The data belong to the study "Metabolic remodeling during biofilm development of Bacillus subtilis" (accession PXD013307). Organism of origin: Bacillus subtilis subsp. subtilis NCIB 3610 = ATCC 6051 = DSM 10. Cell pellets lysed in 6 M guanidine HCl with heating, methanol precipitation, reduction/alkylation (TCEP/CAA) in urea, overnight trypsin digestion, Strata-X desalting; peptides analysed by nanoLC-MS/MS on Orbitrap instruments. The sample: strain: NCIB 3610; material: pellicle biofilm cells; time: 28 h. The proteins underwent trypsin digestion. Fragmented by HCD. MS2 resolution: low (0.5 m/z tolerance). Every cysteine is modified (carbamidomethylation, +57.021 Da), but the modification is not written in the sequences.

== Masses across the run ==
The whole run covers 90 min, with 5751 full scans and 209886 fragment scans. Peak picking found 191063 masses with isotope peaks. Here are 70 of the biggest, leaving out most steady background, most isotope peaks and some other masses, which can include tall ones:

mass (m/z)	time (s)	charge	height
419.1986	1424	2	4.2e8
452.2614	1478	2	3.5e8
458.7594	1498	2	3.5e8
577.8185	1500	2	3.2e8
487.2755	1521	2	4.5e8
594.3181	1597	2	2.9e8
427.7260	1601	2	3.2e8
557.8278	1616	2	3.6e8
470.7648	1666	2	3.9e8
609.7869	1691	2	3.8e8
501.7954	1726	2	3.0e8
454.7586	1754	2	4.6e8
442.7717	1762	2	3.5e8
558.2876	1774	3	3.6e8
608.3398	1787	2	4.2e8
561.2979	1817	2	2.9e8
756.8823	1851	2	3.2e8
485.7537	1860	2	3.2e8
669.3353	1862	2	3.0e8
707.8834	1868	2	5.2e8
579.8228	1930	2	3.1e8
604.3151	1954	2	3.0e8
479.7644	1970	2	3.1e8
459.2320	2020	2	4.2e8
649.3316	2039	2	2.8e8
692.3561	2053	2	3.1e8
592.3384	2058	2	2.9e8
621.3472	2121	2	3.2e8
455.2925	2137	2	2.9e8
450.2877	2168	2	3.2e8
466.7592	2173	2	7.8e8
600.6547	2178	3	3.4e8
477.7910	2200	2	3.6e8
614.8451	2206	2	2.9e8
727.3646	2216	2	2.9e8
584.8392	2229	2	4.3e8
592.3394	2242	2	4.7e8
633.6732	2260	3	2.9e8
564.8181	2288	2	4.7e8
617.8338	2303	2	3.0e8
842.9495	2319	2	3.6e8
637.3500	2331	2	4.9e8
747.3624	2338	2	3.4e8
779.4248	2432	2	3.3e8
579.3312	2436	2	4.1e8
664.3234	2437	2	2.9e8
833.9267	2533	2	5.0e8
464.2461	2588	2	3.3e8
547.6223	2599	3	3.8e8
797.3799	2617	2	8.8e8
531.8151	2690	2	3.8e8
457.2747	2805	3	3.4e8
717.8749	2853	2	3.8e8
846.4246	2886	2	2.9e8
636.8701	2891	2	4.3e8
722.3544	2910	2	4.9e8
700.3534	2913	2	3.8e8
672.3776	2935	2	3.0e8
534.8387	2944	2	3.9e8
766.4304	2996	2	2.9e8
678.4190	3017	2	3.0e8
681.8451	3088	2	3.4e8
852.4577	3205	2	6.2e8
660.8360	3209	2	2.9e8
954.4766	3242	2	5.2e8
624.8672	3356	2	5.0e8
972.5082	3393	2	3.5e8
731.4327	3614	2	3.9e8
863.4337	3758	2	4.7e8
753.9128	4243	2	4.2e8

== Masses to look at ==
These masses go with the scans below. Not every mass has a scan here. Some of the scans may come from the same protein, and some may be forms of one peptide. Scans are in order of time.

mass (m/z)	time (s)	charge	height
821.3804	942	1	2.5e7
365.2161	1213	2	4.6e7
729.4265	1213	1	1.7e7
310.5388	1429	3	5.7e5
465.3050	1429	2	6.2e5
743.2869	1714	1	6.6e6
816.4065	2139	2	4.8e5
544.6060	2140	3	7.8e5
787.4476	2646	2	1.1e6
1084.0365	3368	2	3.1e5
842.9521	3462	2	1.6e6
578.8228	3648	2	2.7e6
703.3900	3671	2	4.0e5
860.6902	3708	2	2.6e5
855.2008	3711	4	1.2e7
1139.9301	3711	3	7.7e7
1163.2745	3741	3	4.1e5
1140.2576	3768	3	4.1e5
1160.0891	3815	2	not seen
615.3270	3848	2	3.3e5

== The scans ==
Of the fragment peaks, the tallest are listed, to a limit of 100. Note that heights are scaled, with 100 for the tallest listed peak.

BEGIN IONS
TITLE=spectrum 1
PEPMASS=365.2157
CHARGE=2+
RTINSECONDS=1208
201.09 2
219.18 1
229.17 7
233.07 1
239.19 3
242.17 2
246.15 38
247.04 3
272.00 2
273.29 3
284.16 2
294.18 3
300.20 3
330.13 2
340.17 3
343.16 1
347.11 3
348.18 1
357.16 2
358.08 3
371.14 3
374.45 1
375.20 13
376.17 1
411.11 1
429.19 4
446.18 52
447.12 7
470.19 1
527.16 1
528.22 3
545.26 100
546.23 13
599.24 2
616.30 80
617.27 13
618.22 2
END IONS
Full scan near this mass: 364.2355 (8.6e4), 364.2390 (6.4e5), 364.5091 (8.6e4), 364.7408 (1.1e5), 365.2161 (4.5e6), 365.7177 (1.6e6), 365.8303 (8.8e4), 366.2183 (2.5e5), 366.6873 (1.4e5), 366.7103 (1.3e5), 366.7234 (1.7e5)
Candidates: {"IAVAEAR": "good, 90%"}
Assignments: {"y2-NH3": 229.17, "y2": 246.15, "y5++": 273.29, "b3": 284.16, "y3-NH3": 358.08, "y3": 375.20, "y3 isotope": 376.17, "y4-NH3": 429.19, "y4": 446.18, "y4 isotope": 447.12, "y5-NH3": 528.22, "y5": 545.26, "y5 isotope": 546.23, "y6": 616.30, "y6 isotope": 617.27}

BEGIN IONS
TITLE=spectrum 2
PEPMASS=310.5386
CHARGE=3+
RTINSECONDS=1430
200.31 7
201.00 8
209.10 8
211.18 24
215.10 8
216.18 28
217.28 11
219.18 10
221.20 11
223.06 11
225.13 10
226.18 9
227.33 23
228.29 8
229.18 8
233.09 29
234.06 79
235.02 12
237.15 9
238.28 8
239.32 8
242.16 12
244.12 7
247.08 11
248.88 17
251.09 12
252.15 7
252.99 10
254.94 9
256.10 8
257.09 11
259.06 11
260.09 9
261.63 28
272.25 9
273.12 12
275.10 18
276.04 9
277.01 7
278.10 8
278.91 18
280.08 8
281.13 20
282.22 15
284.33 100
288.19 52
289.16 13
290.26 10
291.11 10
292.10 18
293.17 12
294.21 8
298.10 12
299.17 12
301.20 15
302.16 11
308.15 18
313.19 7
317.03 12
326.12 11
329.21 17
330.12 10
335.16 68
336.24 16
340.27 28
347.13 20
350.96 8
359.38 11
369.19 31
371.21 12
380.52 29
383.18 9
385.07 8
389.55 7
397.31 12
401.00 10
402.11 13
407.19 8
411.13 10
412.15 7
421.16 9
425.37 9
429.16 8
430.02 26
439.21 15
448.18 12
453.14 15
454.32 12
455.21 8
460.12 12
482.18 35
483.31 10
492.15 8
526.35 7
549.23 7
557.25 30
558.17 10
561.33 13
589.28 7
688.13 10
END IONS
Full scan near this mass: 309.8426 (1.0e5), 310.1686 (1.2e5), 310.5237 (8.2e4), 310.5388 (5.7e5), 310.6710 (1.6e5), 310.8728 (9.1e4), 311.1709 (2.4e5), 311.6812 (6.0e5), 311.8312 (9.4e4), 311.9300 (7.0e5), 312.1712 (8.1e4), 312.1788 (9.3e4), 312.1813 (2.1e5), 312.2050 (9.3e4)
Candidates: {"AVK[+70.0419]LLTSK": "good, 85%", "none of these": "speculative, 15%"}
Assignments: {"y2": 234.06, "y3": 335.16, "b3": 369.19, "y4": 448.18, "b4": 482.18, "b4 isotope": 483.31, "y5": 561.33}

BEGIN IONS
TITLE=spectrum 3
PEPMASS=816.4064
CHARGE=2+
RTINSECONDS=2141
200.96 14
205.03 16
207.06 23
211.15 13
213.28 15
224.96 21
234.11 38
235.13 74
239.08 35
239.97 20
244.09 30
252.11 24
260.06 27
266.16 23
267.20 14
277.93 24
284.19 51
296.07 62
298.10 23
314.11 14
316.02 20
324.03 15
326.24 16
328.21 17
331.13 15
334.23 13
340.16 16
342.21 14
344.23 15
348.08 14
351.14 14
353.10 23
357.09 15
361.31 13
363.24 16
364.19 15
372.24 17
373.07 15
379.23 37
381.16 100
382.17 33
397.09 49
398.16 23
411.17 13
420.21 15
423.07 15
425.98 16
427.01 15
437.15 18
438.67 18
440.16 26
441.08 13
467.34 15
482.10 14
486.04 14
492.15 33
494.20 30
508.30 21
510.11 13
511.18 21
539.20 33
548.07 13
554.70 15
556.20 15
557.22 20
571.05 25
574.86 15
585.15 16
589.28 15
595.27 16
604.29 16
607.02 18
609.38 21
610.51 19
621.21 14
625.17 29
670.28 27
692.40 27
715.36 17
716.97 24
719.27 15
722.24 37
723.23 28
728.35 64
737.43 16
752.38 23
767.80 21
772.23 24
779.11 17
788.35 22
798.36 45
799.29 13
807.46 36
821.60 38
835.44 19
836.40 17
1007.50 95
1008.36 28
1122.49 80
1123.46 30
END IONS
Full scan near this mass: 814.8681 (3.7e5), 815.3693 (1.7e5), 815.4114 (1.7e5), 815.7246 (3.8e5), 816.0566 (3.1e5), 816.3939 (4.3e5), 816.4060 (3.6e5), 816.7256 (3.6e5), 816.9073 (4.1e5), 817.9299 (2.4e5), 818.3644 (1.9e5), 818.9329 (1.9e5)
Candidates: {"GTHTLDGEEALAYVR": "firm, 99%"}
Assignments: {"b3": 296.07, "b4": 397.09, "y7++": 411.17, "y3-NH3": 420.21, "y3": 437.15, "b5-H2O": 492.15, "y4": 508.30, "y5-NH3": 604.29, "y5": 621.21, "b6": 625.17, "y6": 692.40, "y13++": 737.43, "p-H2O++": 807.46, "y9": 1007.50, "y9 isotope": 1008.36, "y10": 1122.49, "y10 isotope": 1123.46}

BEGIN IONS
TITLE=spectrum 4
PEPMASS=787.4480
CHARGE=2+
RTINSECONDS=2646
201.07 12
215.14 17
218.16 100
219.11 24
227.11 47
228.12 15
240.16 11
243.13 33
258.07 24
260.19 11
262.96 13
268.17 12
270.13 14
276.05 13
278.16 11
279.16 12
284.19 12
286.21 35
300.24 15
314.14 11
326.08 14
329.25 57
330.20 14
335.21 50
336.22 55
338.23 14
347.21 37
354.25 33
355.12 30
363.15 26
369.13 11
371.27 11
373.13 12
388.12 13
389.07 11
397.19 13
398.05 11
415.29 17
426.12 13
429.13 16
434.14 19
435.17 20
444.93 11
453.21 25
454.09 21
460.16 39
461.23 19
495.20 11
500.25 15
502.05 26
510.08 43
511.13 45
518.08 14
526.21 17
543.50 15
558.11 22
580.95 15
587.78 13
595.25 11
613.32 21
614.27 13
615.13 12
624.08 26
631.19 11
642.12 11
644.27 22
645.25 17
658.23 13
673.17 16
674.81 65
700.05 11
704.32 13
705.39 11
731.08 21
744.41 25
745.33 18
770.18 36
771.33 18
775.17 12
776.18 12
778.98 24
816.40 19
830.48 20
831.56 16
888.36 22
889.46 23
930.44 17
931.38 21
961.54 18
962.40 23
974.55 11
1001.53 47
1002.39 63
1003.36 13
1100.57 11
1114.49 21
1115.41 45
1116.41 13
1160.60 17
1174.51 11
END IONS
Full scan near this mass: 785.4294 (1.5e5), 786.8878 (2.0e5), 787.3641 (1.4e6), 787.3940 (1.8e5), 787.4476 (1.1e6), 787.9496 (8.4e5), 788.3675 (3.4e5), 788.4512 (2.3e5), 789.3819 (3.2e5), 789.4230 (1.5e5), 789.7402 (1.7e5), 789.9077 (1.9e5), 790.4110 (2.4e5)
Candidates: {"LLTSK[+70.0419]MADAILEAK": "fair, 80%", "none of these": "speculative, 20%"}
Assignments: {"y2-NH3": 201.07, "y2": 218.16, "b2": 227.11, "a3": 300.24, "y3": 347.21, "b4-H2O": 397.19, "b4": 415.29, "y4": 460.16, "b5": 613.32, "y6": 644.27, "y12++": 674.81, "y13++": 731.08, "b6": 744.41, "y8": 830.48, "b8": 930.44, "y9": 961.54, "b9": 1001.53}

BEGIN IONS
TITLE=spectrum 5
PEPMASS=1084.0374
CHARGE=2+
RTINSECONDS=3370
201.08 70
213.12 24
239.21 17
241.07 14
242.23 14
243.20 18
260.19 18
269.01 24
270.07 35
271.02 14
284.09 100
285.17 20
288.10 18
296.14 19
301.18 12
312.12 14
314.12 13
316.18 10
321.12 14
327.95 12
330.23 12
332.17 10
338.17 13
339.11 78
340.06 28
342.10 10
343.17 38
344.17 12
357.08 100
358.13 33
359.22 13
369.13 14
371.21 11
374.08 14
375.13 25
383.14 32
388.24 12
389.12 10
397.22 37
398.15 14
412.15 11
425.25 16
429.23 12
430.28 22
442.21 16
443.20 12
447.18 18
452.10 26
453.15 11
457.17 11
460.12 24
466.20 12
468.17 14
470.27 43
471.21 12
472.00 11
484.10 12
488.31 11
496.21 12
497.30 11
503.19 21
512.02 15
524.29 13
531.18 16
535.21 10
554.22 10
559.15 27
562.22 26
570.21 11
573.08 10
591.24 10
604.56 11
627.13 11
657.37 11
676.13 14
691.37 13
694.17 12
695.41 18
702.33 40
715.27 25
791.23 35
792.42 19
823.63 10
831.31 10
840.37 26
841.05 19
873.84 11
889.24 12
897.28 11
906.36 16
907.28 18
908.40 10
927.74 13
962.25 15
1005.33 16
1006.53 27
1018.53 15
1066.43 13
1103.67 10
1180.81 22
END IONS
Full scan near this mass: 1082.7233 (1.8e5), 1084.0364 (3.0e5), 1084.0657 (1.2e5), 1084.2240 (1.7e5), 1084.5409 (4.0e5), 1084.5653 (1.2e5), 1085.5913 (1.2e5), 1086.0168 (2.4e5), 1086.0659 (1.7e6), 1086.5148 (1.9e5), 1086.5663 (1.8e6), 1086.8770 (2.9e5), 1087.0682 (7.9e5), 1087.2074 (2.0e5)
Candidates: {"SLSSIPAYDDIVDTMGQNLK": "good, 95%"}
Assignments: {"b2": 201.08, "y2": 260.19, "b3-H2O": 270.07, "b3": 288.10, "b4-H2O": 357.08, "b4-H2O isotope": 358.13, "y3": 374.08, "b4": 375.13, "a5": 460.12, "b5-H2O": 470.27, "b5-H2O isotope": 471.21, "b5": 488.31, "y5": 559.15, "y7": 791.23, "y7 isotope": 792.42, "y8": 906.36, "y9": 1005.33}

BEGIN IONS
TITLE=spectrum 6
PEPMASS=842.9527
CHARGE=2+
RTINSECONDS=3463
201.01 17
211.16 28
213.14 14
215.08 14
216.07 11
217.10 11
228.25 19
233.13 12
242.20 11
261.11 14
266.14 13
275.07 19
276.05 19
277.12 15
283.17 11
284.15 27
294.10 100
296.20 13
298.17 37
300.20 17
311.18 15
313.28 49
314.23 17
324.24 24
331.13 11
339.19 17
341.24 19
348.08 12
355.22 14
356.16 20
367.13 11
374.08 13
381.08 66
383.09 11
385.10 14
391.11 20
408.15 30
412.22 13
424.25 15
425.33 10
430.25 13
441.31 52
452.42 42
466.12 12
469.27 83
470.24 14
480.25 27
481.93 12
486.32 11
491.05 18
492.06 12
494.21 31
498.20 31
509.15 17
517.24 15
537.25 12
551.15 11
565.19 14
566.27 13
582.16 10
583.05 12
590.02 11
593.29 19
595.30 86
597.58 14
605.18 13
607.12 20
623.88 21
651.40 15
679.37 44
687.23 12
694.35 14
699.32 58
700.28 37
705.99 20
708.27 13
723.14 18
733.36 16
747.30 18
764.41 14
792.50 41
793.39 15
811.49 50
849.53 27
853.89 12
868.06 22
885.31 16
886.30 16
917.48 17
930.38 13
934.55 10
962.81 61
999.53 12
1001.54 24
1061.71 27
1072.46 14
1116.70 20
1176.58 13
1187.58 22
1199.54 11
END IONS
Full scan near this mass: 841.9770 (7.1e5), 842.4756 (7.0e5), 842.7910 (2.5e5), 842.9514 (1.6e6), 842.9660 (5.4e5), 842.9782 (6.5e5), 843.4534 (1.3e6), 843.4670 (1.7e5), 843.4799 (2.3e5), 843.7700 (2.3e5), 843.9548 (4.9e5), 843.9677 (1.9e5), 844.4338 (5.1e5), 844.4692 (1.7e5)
Candidates: {"KLNIPIIGIVDTNCD": "firm, 99%"}
Assignments: {"b2": 242.20, "y2-H2O": 276.05, "y2": 294.10, "b3-NH3": 339.19, "b3": 356.16, "y3-NH3": 391.11, "y3": 408.15, "a4": 441.31, "b4": 469.27, "b4 isotope": 470.24, "y4": 509.15, "y5-NH3": 607.12, "b6": 679.37, "y6": 723.14, "b7": 792.50, "b7 isotope": 793.39, "b8": 849.53, "b10": 1061.71, "y11-NH3": 1199.54}

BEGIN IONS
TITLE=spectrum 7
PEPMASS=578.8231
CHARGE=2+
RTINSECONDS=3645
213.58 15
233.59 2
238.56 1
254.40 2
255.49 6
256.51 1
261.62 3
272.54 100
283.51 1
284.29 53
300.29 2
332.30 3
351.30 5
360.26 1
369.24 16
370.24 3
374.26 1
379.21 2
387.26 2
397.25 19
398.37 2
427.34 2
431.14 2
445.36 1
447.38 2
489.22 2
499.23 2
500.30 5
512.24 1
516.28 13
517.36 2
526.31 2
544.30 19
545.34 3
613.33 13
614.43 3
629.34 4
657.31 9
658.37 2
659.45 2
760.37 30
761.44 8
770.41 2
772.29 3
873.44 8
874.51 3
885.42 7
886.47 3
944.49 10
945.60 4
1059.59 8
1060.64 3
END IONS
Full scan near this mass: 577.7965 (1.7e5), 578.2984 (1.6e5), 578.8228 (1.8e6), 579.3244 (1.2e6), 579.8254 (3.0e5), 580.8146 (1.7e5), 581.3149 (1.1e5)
Candidates: {"PDALFIIDPR": "firm, 99%"}
Assignments: {"y2": 272.54, "b3": 284.29, "a4 or y3-H2O": 369.24, "b4": 397.25, "b4 isotope": 398.37, "y4": 500.30, "a5": 516.28, "b5-H2O": 526.31, "b5": 544.30, "b5 isotope": 545.34, "y5": 613.33, "y5 isotope": 614.43, "a6": 629.34, "b6": 657.31, "b6 isotope": 658.37, "y6": 760.37, "y6 isotope": 761.44, "b7": 770.41, "y7": 873.44, "y7 isotope": 874.51, "b8": 885.42, "b8 isotope": 886.47, "y8": 944.49, "y8 isotope": 945.60, "y9": 1059.59, "y9 isotope": 1060.64}

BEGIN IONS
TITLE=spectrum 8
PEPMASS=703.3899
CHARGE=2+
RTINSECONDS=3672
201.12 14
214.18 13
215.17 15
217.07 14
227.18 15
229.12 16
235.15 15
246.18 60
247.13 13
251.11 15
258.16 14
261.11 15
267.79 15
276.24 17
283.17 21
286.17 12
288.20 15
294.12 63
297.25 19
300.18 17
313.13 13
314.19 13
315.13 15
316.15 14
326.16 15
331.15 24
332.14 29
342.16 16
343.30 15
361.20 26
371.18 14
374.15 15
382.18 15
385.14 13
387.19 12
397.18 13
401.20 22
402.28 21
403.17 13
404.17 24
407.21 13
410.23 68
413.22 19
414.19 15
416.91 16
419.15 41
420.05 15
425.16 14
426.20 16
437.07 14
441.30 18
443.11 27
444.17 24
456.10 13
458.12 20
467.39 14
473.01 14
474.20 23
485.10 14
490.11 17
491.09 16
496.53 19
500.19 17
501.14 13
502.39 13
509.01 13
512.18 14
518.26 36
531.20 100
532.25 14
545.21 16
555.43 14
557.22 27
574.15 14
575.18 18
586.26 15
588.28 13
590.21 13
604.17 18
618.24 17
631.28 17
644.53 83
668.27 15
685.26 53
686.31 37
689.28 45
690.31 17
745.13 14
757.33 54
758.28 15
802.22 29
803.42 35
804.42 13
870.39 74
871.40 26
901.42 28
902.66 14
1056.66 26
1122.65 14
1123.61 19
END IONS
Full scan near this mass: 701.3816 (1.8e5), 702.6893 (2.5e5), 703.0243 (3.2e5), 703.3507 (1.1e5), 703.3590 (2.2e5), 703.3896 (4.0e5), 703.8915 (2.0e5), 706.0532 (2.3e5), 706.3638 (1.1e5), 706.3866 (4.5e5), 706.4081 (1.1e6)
Candidates: {"DSFSVLLLGIDAR": "firm, 99%"}
Assignments: {"y2": 246.18, "b3-H2O": 332.14, "y3": 361.20, "b4-H2O": 419.15, "b4-H2O isotope": 420.05, "b4": 437.07, "y4": 474.20, "b5-H2O": 518.26, "y5": 531.20, "y5 isotope": 532.25, "b6-H2O": 631.28, "y6": 644.53, "y7": 757.33, "y7 isotope": 758.28, "y8": 870.39, "y8 isotope": 871.40, "y10": 1056.66}

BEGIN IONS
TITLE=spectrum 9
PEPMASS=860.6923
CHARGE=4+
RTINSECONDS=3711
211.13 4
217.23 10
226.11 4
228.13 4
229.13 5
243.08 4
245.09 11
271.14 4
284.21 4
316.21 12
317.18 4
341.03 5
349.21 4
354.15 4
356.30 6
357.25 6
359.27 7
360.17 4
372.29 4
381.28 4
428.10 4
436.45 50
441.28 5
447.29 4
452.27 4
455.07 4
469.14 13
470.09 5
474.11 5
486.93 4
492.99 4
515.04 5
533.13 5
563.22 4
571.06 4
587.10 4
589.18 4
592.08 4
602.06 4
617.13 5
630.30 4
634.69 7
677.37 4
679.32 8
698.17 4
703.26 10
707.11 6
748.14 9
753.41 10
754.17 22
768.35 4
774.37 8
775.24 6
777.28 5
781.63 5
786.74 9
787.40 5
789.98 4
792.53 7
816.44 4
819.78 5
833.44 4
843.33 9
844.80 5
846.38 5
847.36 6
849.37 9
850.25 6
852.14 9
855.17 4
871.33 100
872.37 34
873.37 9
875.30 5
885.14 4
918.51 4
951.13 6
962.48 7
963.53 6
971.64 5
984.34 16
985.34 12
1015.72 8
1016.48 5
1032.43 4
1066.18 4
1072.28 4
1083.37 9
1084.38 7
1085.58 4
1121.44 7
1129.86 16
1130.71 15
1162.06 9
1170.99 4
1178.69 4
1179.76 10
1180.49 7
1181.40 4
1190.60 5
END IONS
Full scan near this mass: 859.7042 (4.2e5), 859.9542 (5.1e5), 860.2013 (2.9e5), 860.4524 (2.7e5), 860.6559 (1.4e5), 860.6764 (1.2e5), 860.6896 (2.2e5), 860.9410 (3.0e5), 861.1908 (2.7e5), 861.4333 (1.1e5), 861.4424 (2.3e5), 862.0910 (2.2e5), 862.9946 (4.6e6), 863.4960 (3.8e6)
Candidates: no reliable match

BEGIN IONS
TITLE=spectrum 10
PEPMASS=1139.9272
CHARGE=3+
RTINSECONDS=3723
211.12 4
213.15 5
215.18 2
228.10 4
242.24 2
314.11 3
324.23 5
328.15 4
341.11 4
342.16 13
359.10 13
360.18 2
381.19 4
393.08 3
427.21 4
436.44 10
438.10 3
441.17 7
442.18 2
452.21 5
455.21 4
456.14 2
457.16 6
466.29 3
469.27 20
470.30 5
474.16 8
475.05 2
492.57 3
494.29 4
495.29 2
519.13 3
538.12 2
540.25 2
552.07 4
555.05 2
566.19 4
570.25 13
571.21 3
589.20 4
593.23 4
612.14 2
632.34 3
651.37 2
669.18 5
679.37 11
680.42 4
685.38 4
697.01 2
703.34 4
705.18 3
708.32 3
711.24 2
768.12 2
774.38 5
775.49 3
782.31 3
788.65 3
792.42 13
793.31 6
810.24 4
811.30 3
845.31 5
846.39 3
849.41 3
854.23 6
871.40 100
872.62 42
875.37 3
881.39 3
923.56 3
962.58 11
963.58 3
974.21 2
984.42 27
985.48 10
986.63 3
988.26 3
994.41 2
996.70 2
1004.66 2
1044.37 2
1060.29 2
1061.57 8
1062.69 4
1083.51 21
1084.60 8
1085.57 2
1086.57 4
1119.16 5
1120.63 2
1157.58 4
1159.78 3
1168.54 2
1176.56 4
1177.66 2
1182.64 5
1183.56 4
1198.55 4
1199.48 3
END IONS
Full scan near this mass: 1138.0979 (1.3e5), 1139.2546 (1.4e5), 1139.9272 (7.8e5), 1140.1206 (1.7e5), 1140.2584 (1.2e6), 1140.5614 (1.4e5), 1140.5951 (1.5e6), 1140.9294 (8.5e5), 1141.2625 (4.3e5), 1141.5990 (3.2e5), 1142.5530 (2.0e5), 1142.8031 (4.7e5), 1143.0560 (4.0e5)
Relative to scan 6, the neutral mass is about 1732.87 Da heavier. The peaks in common include that scan's b4, b6, b7 and b8.
Candidates: {"KLNIPIIGIVDTNCDPDEIDVVIPANDDAIR": "firm, 99%"}
Assignments: {"a3": 328.15, "y3-NH3": 342.16, "y3": 359.10, "y3 isotope": 360.18, "y8++": 436.44, "b4-NH3": 452.21, "b4": 469.27, "b4 isotope": 470.30, "y4": 474.16, "y4 isotope": 475.05, "y5": 589.20, "b6": 679.37, "b6 isotope": 680.42, "y6": 703.34, "b7": 792.42, "b7 isotope": 793.31, "b8": 849.41, "y8": 871.40, "b9": 962.58, "b9 isotope": 963.58, "y9": 984.42, "y9 isotope": 985.48, "y10": 1083.51, "y10 isotope": 1084.60, "y11": 1182.64, "y11 isotope": 1183.56}

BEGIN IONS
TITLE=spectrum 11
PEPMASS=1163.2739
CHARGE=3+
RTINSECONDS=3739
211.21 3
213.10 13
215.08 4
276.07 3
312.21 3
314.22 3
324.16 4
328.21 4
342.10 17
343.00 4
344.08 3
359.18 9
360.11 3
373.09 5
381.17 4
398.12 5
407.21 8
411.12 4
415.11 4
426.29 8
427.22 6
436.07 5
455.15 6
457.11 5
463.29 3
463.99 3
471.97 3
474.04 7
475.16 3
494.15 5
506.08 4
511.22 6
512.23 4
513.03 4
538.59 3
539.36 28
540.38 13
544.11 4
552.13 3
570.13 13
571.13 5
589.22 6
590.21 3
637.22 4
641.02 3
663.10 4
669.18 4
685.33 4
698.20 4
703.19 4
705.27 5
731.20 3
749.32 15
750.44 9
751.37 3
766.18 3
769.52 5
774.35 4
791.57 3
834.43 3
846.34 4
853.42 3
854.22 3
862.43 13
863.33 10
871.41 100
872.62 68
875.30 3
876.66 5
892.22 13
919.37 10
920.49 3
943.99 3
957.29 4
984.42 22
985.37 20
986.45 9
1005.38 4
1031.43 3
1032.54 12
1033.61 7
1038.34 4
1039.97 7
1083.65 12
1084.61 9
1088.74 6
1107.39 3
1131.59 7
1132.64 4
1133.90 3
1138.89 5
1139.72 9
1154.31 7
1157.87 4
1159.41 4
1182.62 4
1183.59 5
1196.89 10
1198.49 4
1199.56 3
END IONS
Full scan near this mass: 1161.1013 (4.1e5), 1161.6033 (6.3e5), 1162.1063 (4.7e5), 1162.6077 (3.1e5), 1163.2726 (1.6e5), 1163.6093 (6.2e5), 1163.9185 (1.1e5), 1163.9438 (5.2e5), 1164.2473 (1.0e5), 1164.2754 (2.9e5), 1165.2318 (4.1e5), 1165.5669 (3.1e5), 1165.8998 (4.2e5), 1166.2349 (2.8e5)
Against scan 10, the neutral mass is about 70.04 Da heavier. The peaks in common include scan 10's y3, y5, y6, y8, y9, y10 and y11. Shifted by that mass: that scan's b4 to 539.36, b6 to 749.32, b7 to 862.43, b8 to 919.37, b9 to 1032.54.
Candidates: {"K[+70.0419]LNIPIIGIVDTNCDPDEIDVVIPANDDAIR": "good, 90%"}
Assignments: {"b2": 312.21, "y3-NH3": 342.10, "y3": 359.18, "b3": 426.29, "b4": 539.36, "b4 isotope": 540.38, "y5": 589.22, "y6": 703.19, "b6": 749.32, "b6 isotope": 750.44, "y7": 774.35, "b7": 862.43, "y8": 871.41, "b8": 919.37, "b8 isotope": 920.49, "y9": 984.42, "b9": 1032.54, "b9 isotope": 1033.61, "y10": 1083.65, "y10 isotope": 1084.61, "b10": 1131.59, "b10 isotope": 1132.64, "y11": 1182.62}

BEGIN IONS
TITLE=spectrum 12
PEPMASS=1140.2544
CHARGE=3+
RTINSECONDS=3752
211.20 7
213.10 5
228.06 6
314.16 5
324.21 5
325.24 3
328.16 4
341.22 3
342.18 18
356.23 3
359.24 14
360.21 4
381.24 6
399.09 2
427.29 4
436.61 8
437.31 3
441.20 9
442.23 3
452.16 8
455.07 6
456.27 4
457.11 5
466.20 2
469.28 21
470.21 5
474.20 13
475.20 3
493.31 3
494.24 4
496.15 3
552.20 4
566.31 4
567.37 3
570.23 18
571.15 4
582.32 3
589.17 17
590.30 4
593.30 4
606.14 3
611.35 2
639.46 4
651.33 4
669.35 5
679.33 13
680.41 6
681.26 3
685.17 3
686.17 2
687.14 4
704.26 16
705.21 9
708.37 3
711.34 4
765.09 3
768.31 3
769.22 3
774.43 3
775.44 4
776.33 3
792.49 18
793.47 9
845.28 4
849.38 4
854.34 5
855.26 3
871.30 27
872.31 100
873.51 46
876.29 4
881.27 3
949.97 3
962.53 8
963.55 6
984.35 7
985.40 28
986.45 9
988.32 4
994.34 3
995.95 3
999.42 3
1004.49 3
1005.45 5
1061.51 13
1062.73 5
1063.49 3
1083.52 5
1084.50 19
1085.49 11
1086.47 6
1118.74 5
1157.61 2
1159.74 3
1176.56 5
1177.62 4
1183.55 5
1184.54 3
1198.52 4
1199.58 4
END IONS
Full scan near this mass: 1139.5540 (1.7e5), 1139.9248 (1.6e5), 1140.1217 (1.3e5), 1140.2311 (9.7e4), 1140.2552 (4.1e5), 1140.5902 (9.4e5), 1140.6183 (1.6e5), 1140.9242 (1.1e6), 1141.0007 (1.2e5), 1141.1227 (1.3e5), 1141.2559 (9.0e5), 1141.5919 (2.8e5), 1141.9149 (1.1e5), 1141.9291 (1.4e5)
Compared with scan 10, the neutral mass is about 0.98 Da heavier. The peaks in common include that scan's b4, b6, b7, b8, b9, y3, y4 and y5.
Candidates: {"KLNIPIIGIVDTNCDPDEIDVVIPAN[+0.9840]DDAIR": "good, 95%"}
Assignments: {"a3": 328.16, "y3-NH3": 342.18, "b3": 356.23, "y3": 359.24, "y3 isotope": 360.21, "a4": 441.20, "b4": 469.28, "b4 isotope": 470.21, "y4": 474.20, "y4 isotope": 475.20, "b5": 566.31, "y5": 589.17, "y5 isotope": 590.30, "b6": 679.33, "b6 isotope": 680.41, "y6": 704.26, "y6 isotope": 705.21, "b7-H2O": 774.43, "b7": 792.49, "b7 isotope": 793.47, "b8": 849.38, "y8-H2O": 854.34, "y8": 872.31, "b9": 962.53, "y9": 985.40, "y9 isotope": 986.45, "b19++ or b10": 1061.51, "y10": 1084.50, "y10 isotope": 1085.49, "b11": 1176.56, "b11 isotope": 1177.62, "y11": 1183.55, "y11 isotope": 1184.54}

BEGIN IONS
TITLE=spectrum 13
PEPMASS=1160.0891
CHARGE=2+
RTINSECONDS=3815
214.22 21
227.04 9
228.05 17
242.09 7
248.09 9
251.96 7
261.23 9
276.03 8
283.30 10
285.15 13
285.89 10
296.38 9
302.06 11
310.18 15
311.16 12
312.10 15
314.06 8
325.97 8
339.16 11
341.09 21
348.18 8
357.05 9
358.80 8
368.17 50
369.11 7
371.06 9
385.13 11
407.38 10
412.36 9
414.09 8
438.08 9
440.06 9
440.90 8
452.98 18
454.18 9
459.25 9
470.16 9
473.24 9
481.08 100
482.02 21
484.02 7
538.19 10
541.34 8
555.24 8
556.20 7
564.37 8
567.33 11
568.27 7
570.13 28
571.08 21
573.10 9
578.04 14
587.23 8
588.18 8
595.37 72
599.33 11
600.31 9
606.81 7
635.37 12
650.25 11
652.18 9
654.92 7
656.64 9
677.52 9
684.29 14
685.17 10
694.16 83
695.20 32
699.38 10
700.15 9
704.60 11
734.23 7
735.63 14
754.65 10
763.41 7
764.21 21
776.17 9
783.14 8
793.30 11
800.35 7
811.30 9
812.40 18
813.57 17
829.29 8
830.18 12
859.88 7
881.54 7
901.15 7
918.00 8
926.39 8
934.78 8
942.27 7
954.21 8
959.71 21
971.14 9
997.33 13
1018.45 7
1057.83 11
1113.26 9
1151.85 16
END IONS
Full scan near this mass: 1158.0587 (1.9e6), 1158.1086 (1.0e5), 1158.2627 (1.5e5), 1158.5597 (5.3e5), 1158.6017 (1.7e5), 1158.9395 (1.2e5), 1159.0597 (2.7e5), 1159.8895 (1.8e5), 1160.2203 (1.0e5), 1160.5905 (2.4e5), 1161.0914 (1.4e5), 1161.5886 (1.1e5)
Candidates: not identified

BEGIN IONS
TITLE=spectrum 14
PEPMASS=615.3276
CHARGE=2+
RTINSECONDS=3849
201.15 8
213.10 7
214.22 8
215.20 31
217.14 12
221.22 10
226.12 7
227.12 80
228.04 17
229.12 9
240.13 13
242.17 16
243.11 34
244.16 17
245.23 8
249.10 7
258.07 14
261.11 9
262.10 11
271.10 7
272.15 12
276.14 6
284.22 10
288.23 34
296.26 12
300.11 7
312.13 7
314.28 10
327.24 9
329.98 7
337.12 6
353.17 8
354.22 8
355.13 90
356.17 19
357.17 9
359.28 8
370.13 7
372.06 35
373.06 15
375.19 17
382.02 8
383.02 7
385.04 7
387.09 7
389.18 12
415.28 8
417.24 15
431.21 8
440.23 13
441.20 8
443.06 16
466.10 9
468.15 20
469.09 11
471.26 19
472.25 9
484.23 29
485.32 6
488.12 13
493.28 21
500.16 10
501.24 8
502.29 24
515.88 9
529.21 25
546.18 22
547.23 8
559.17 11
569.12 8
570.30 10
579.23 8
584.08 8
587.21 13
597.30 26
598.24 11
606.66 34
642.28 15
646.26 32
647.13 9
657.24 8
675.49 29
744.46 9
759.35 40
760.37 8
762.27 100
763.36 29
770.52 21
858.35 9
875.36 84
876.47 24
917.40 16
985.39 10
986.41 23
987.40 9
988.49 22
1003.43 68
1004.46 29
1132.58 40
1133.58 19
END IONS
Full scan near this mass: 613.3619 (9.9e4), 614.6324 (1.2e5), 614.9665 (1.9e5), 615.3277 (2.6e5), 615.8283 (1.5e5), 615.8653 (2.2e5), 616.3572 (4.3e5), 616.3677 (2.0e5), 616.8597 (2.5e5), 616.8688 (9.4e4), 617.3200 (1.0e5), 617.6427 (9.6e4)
Candidates: {"[-17.0265]-QMEVLSAIIDK": "firm, 99%"}
Assignments: {"a2": 215.20, "b2-NH3": 226.12, "b2": 243.11, "y2": 262.10, "y5-H2O++": 271.10, "b3-NH3": 355.13, "b3-NH3 isotope": 356.17, "b3": 372.06, "y3": 375.19, "a4": 443.06, "b4 or y4-NH3": 471.26, "y4": 488.12, "y5": 559.17, "b5": 584.08, "p-H2O++": 606.66, "y6": 646.26, "y6 isotope": 647.13, "y7": 759.35, "y7 isotope": 760.37, "y8": 858.35}

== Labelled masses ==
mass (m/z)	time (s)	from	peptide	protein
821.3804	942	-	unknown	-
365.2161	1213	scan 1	IAVAEAR	rpsB
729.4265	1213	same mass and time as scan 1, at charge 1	IAVAEAR	rpsB
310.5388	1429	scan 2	AVK[+70.0419]LLTSK	rpsB
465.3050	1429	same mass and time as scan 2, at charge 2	AVK[+70.0419]LLTSK	rpsB
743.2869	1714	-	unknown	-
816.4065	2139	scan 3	GTHTLDGEEALAYVR	tagT
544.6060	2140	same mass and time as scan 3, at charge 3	GTHTLDGEEALAYVR	tagT
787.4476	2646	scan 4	LLTSK[+70.0419]MADAILEAK (uncertain)	rpsB, if the peptide is right
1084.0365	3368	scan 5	SLSSIPAYDDIVDTMGQNLK	tagT
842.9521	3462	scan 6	KLNIPIIGIVDTNCD	rpsB
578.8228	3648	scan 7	PDALFIIDPR	rpsB
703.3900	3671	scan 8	DSFSVLLLGIDAR	tagT
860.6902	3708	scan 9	unknown	-
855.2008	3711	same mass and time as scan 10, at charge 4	KLNIPIIGIVDTNCDPDEIDVVIPANDDAIR	rpsB
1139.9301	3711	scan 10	KLNIPIIGIVDTNCDPDEIDVVIPANDDAIR	rpsB
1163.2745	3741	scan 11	K[+70.0419]LNIPIIGIVDTNCDPDEIDVVIPANDDAIR	rpsB
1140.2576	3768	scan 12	KLNIPIIGIVDTNCDPDEIDVVIPAN[+0.9840]DDAIR	rpsB
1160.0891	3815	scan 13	unknown	-
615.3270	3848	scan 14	[-17.0265]-QMEVLSAIIDK	tagT

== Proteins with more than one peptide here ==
- Scans 1, 2, 6, 7, 10, 11 and 12: 5 peptides of Small ribosomal subunit protein uS2 (rpsB, P21464). These scans cover residues 158-167 and 171-216 of its 246 residues. Scan 4 may belong here too.
- Scans 3, 5, 8 and 14: 4 peptides of Polyisoprenyl-teichoic acid--peptidoglycan teichoic acid transferase TagT (tagT, Q7WY78). These scans cover residues 72-84, 203-217, 231-241 and 244-263 of its 322 residues.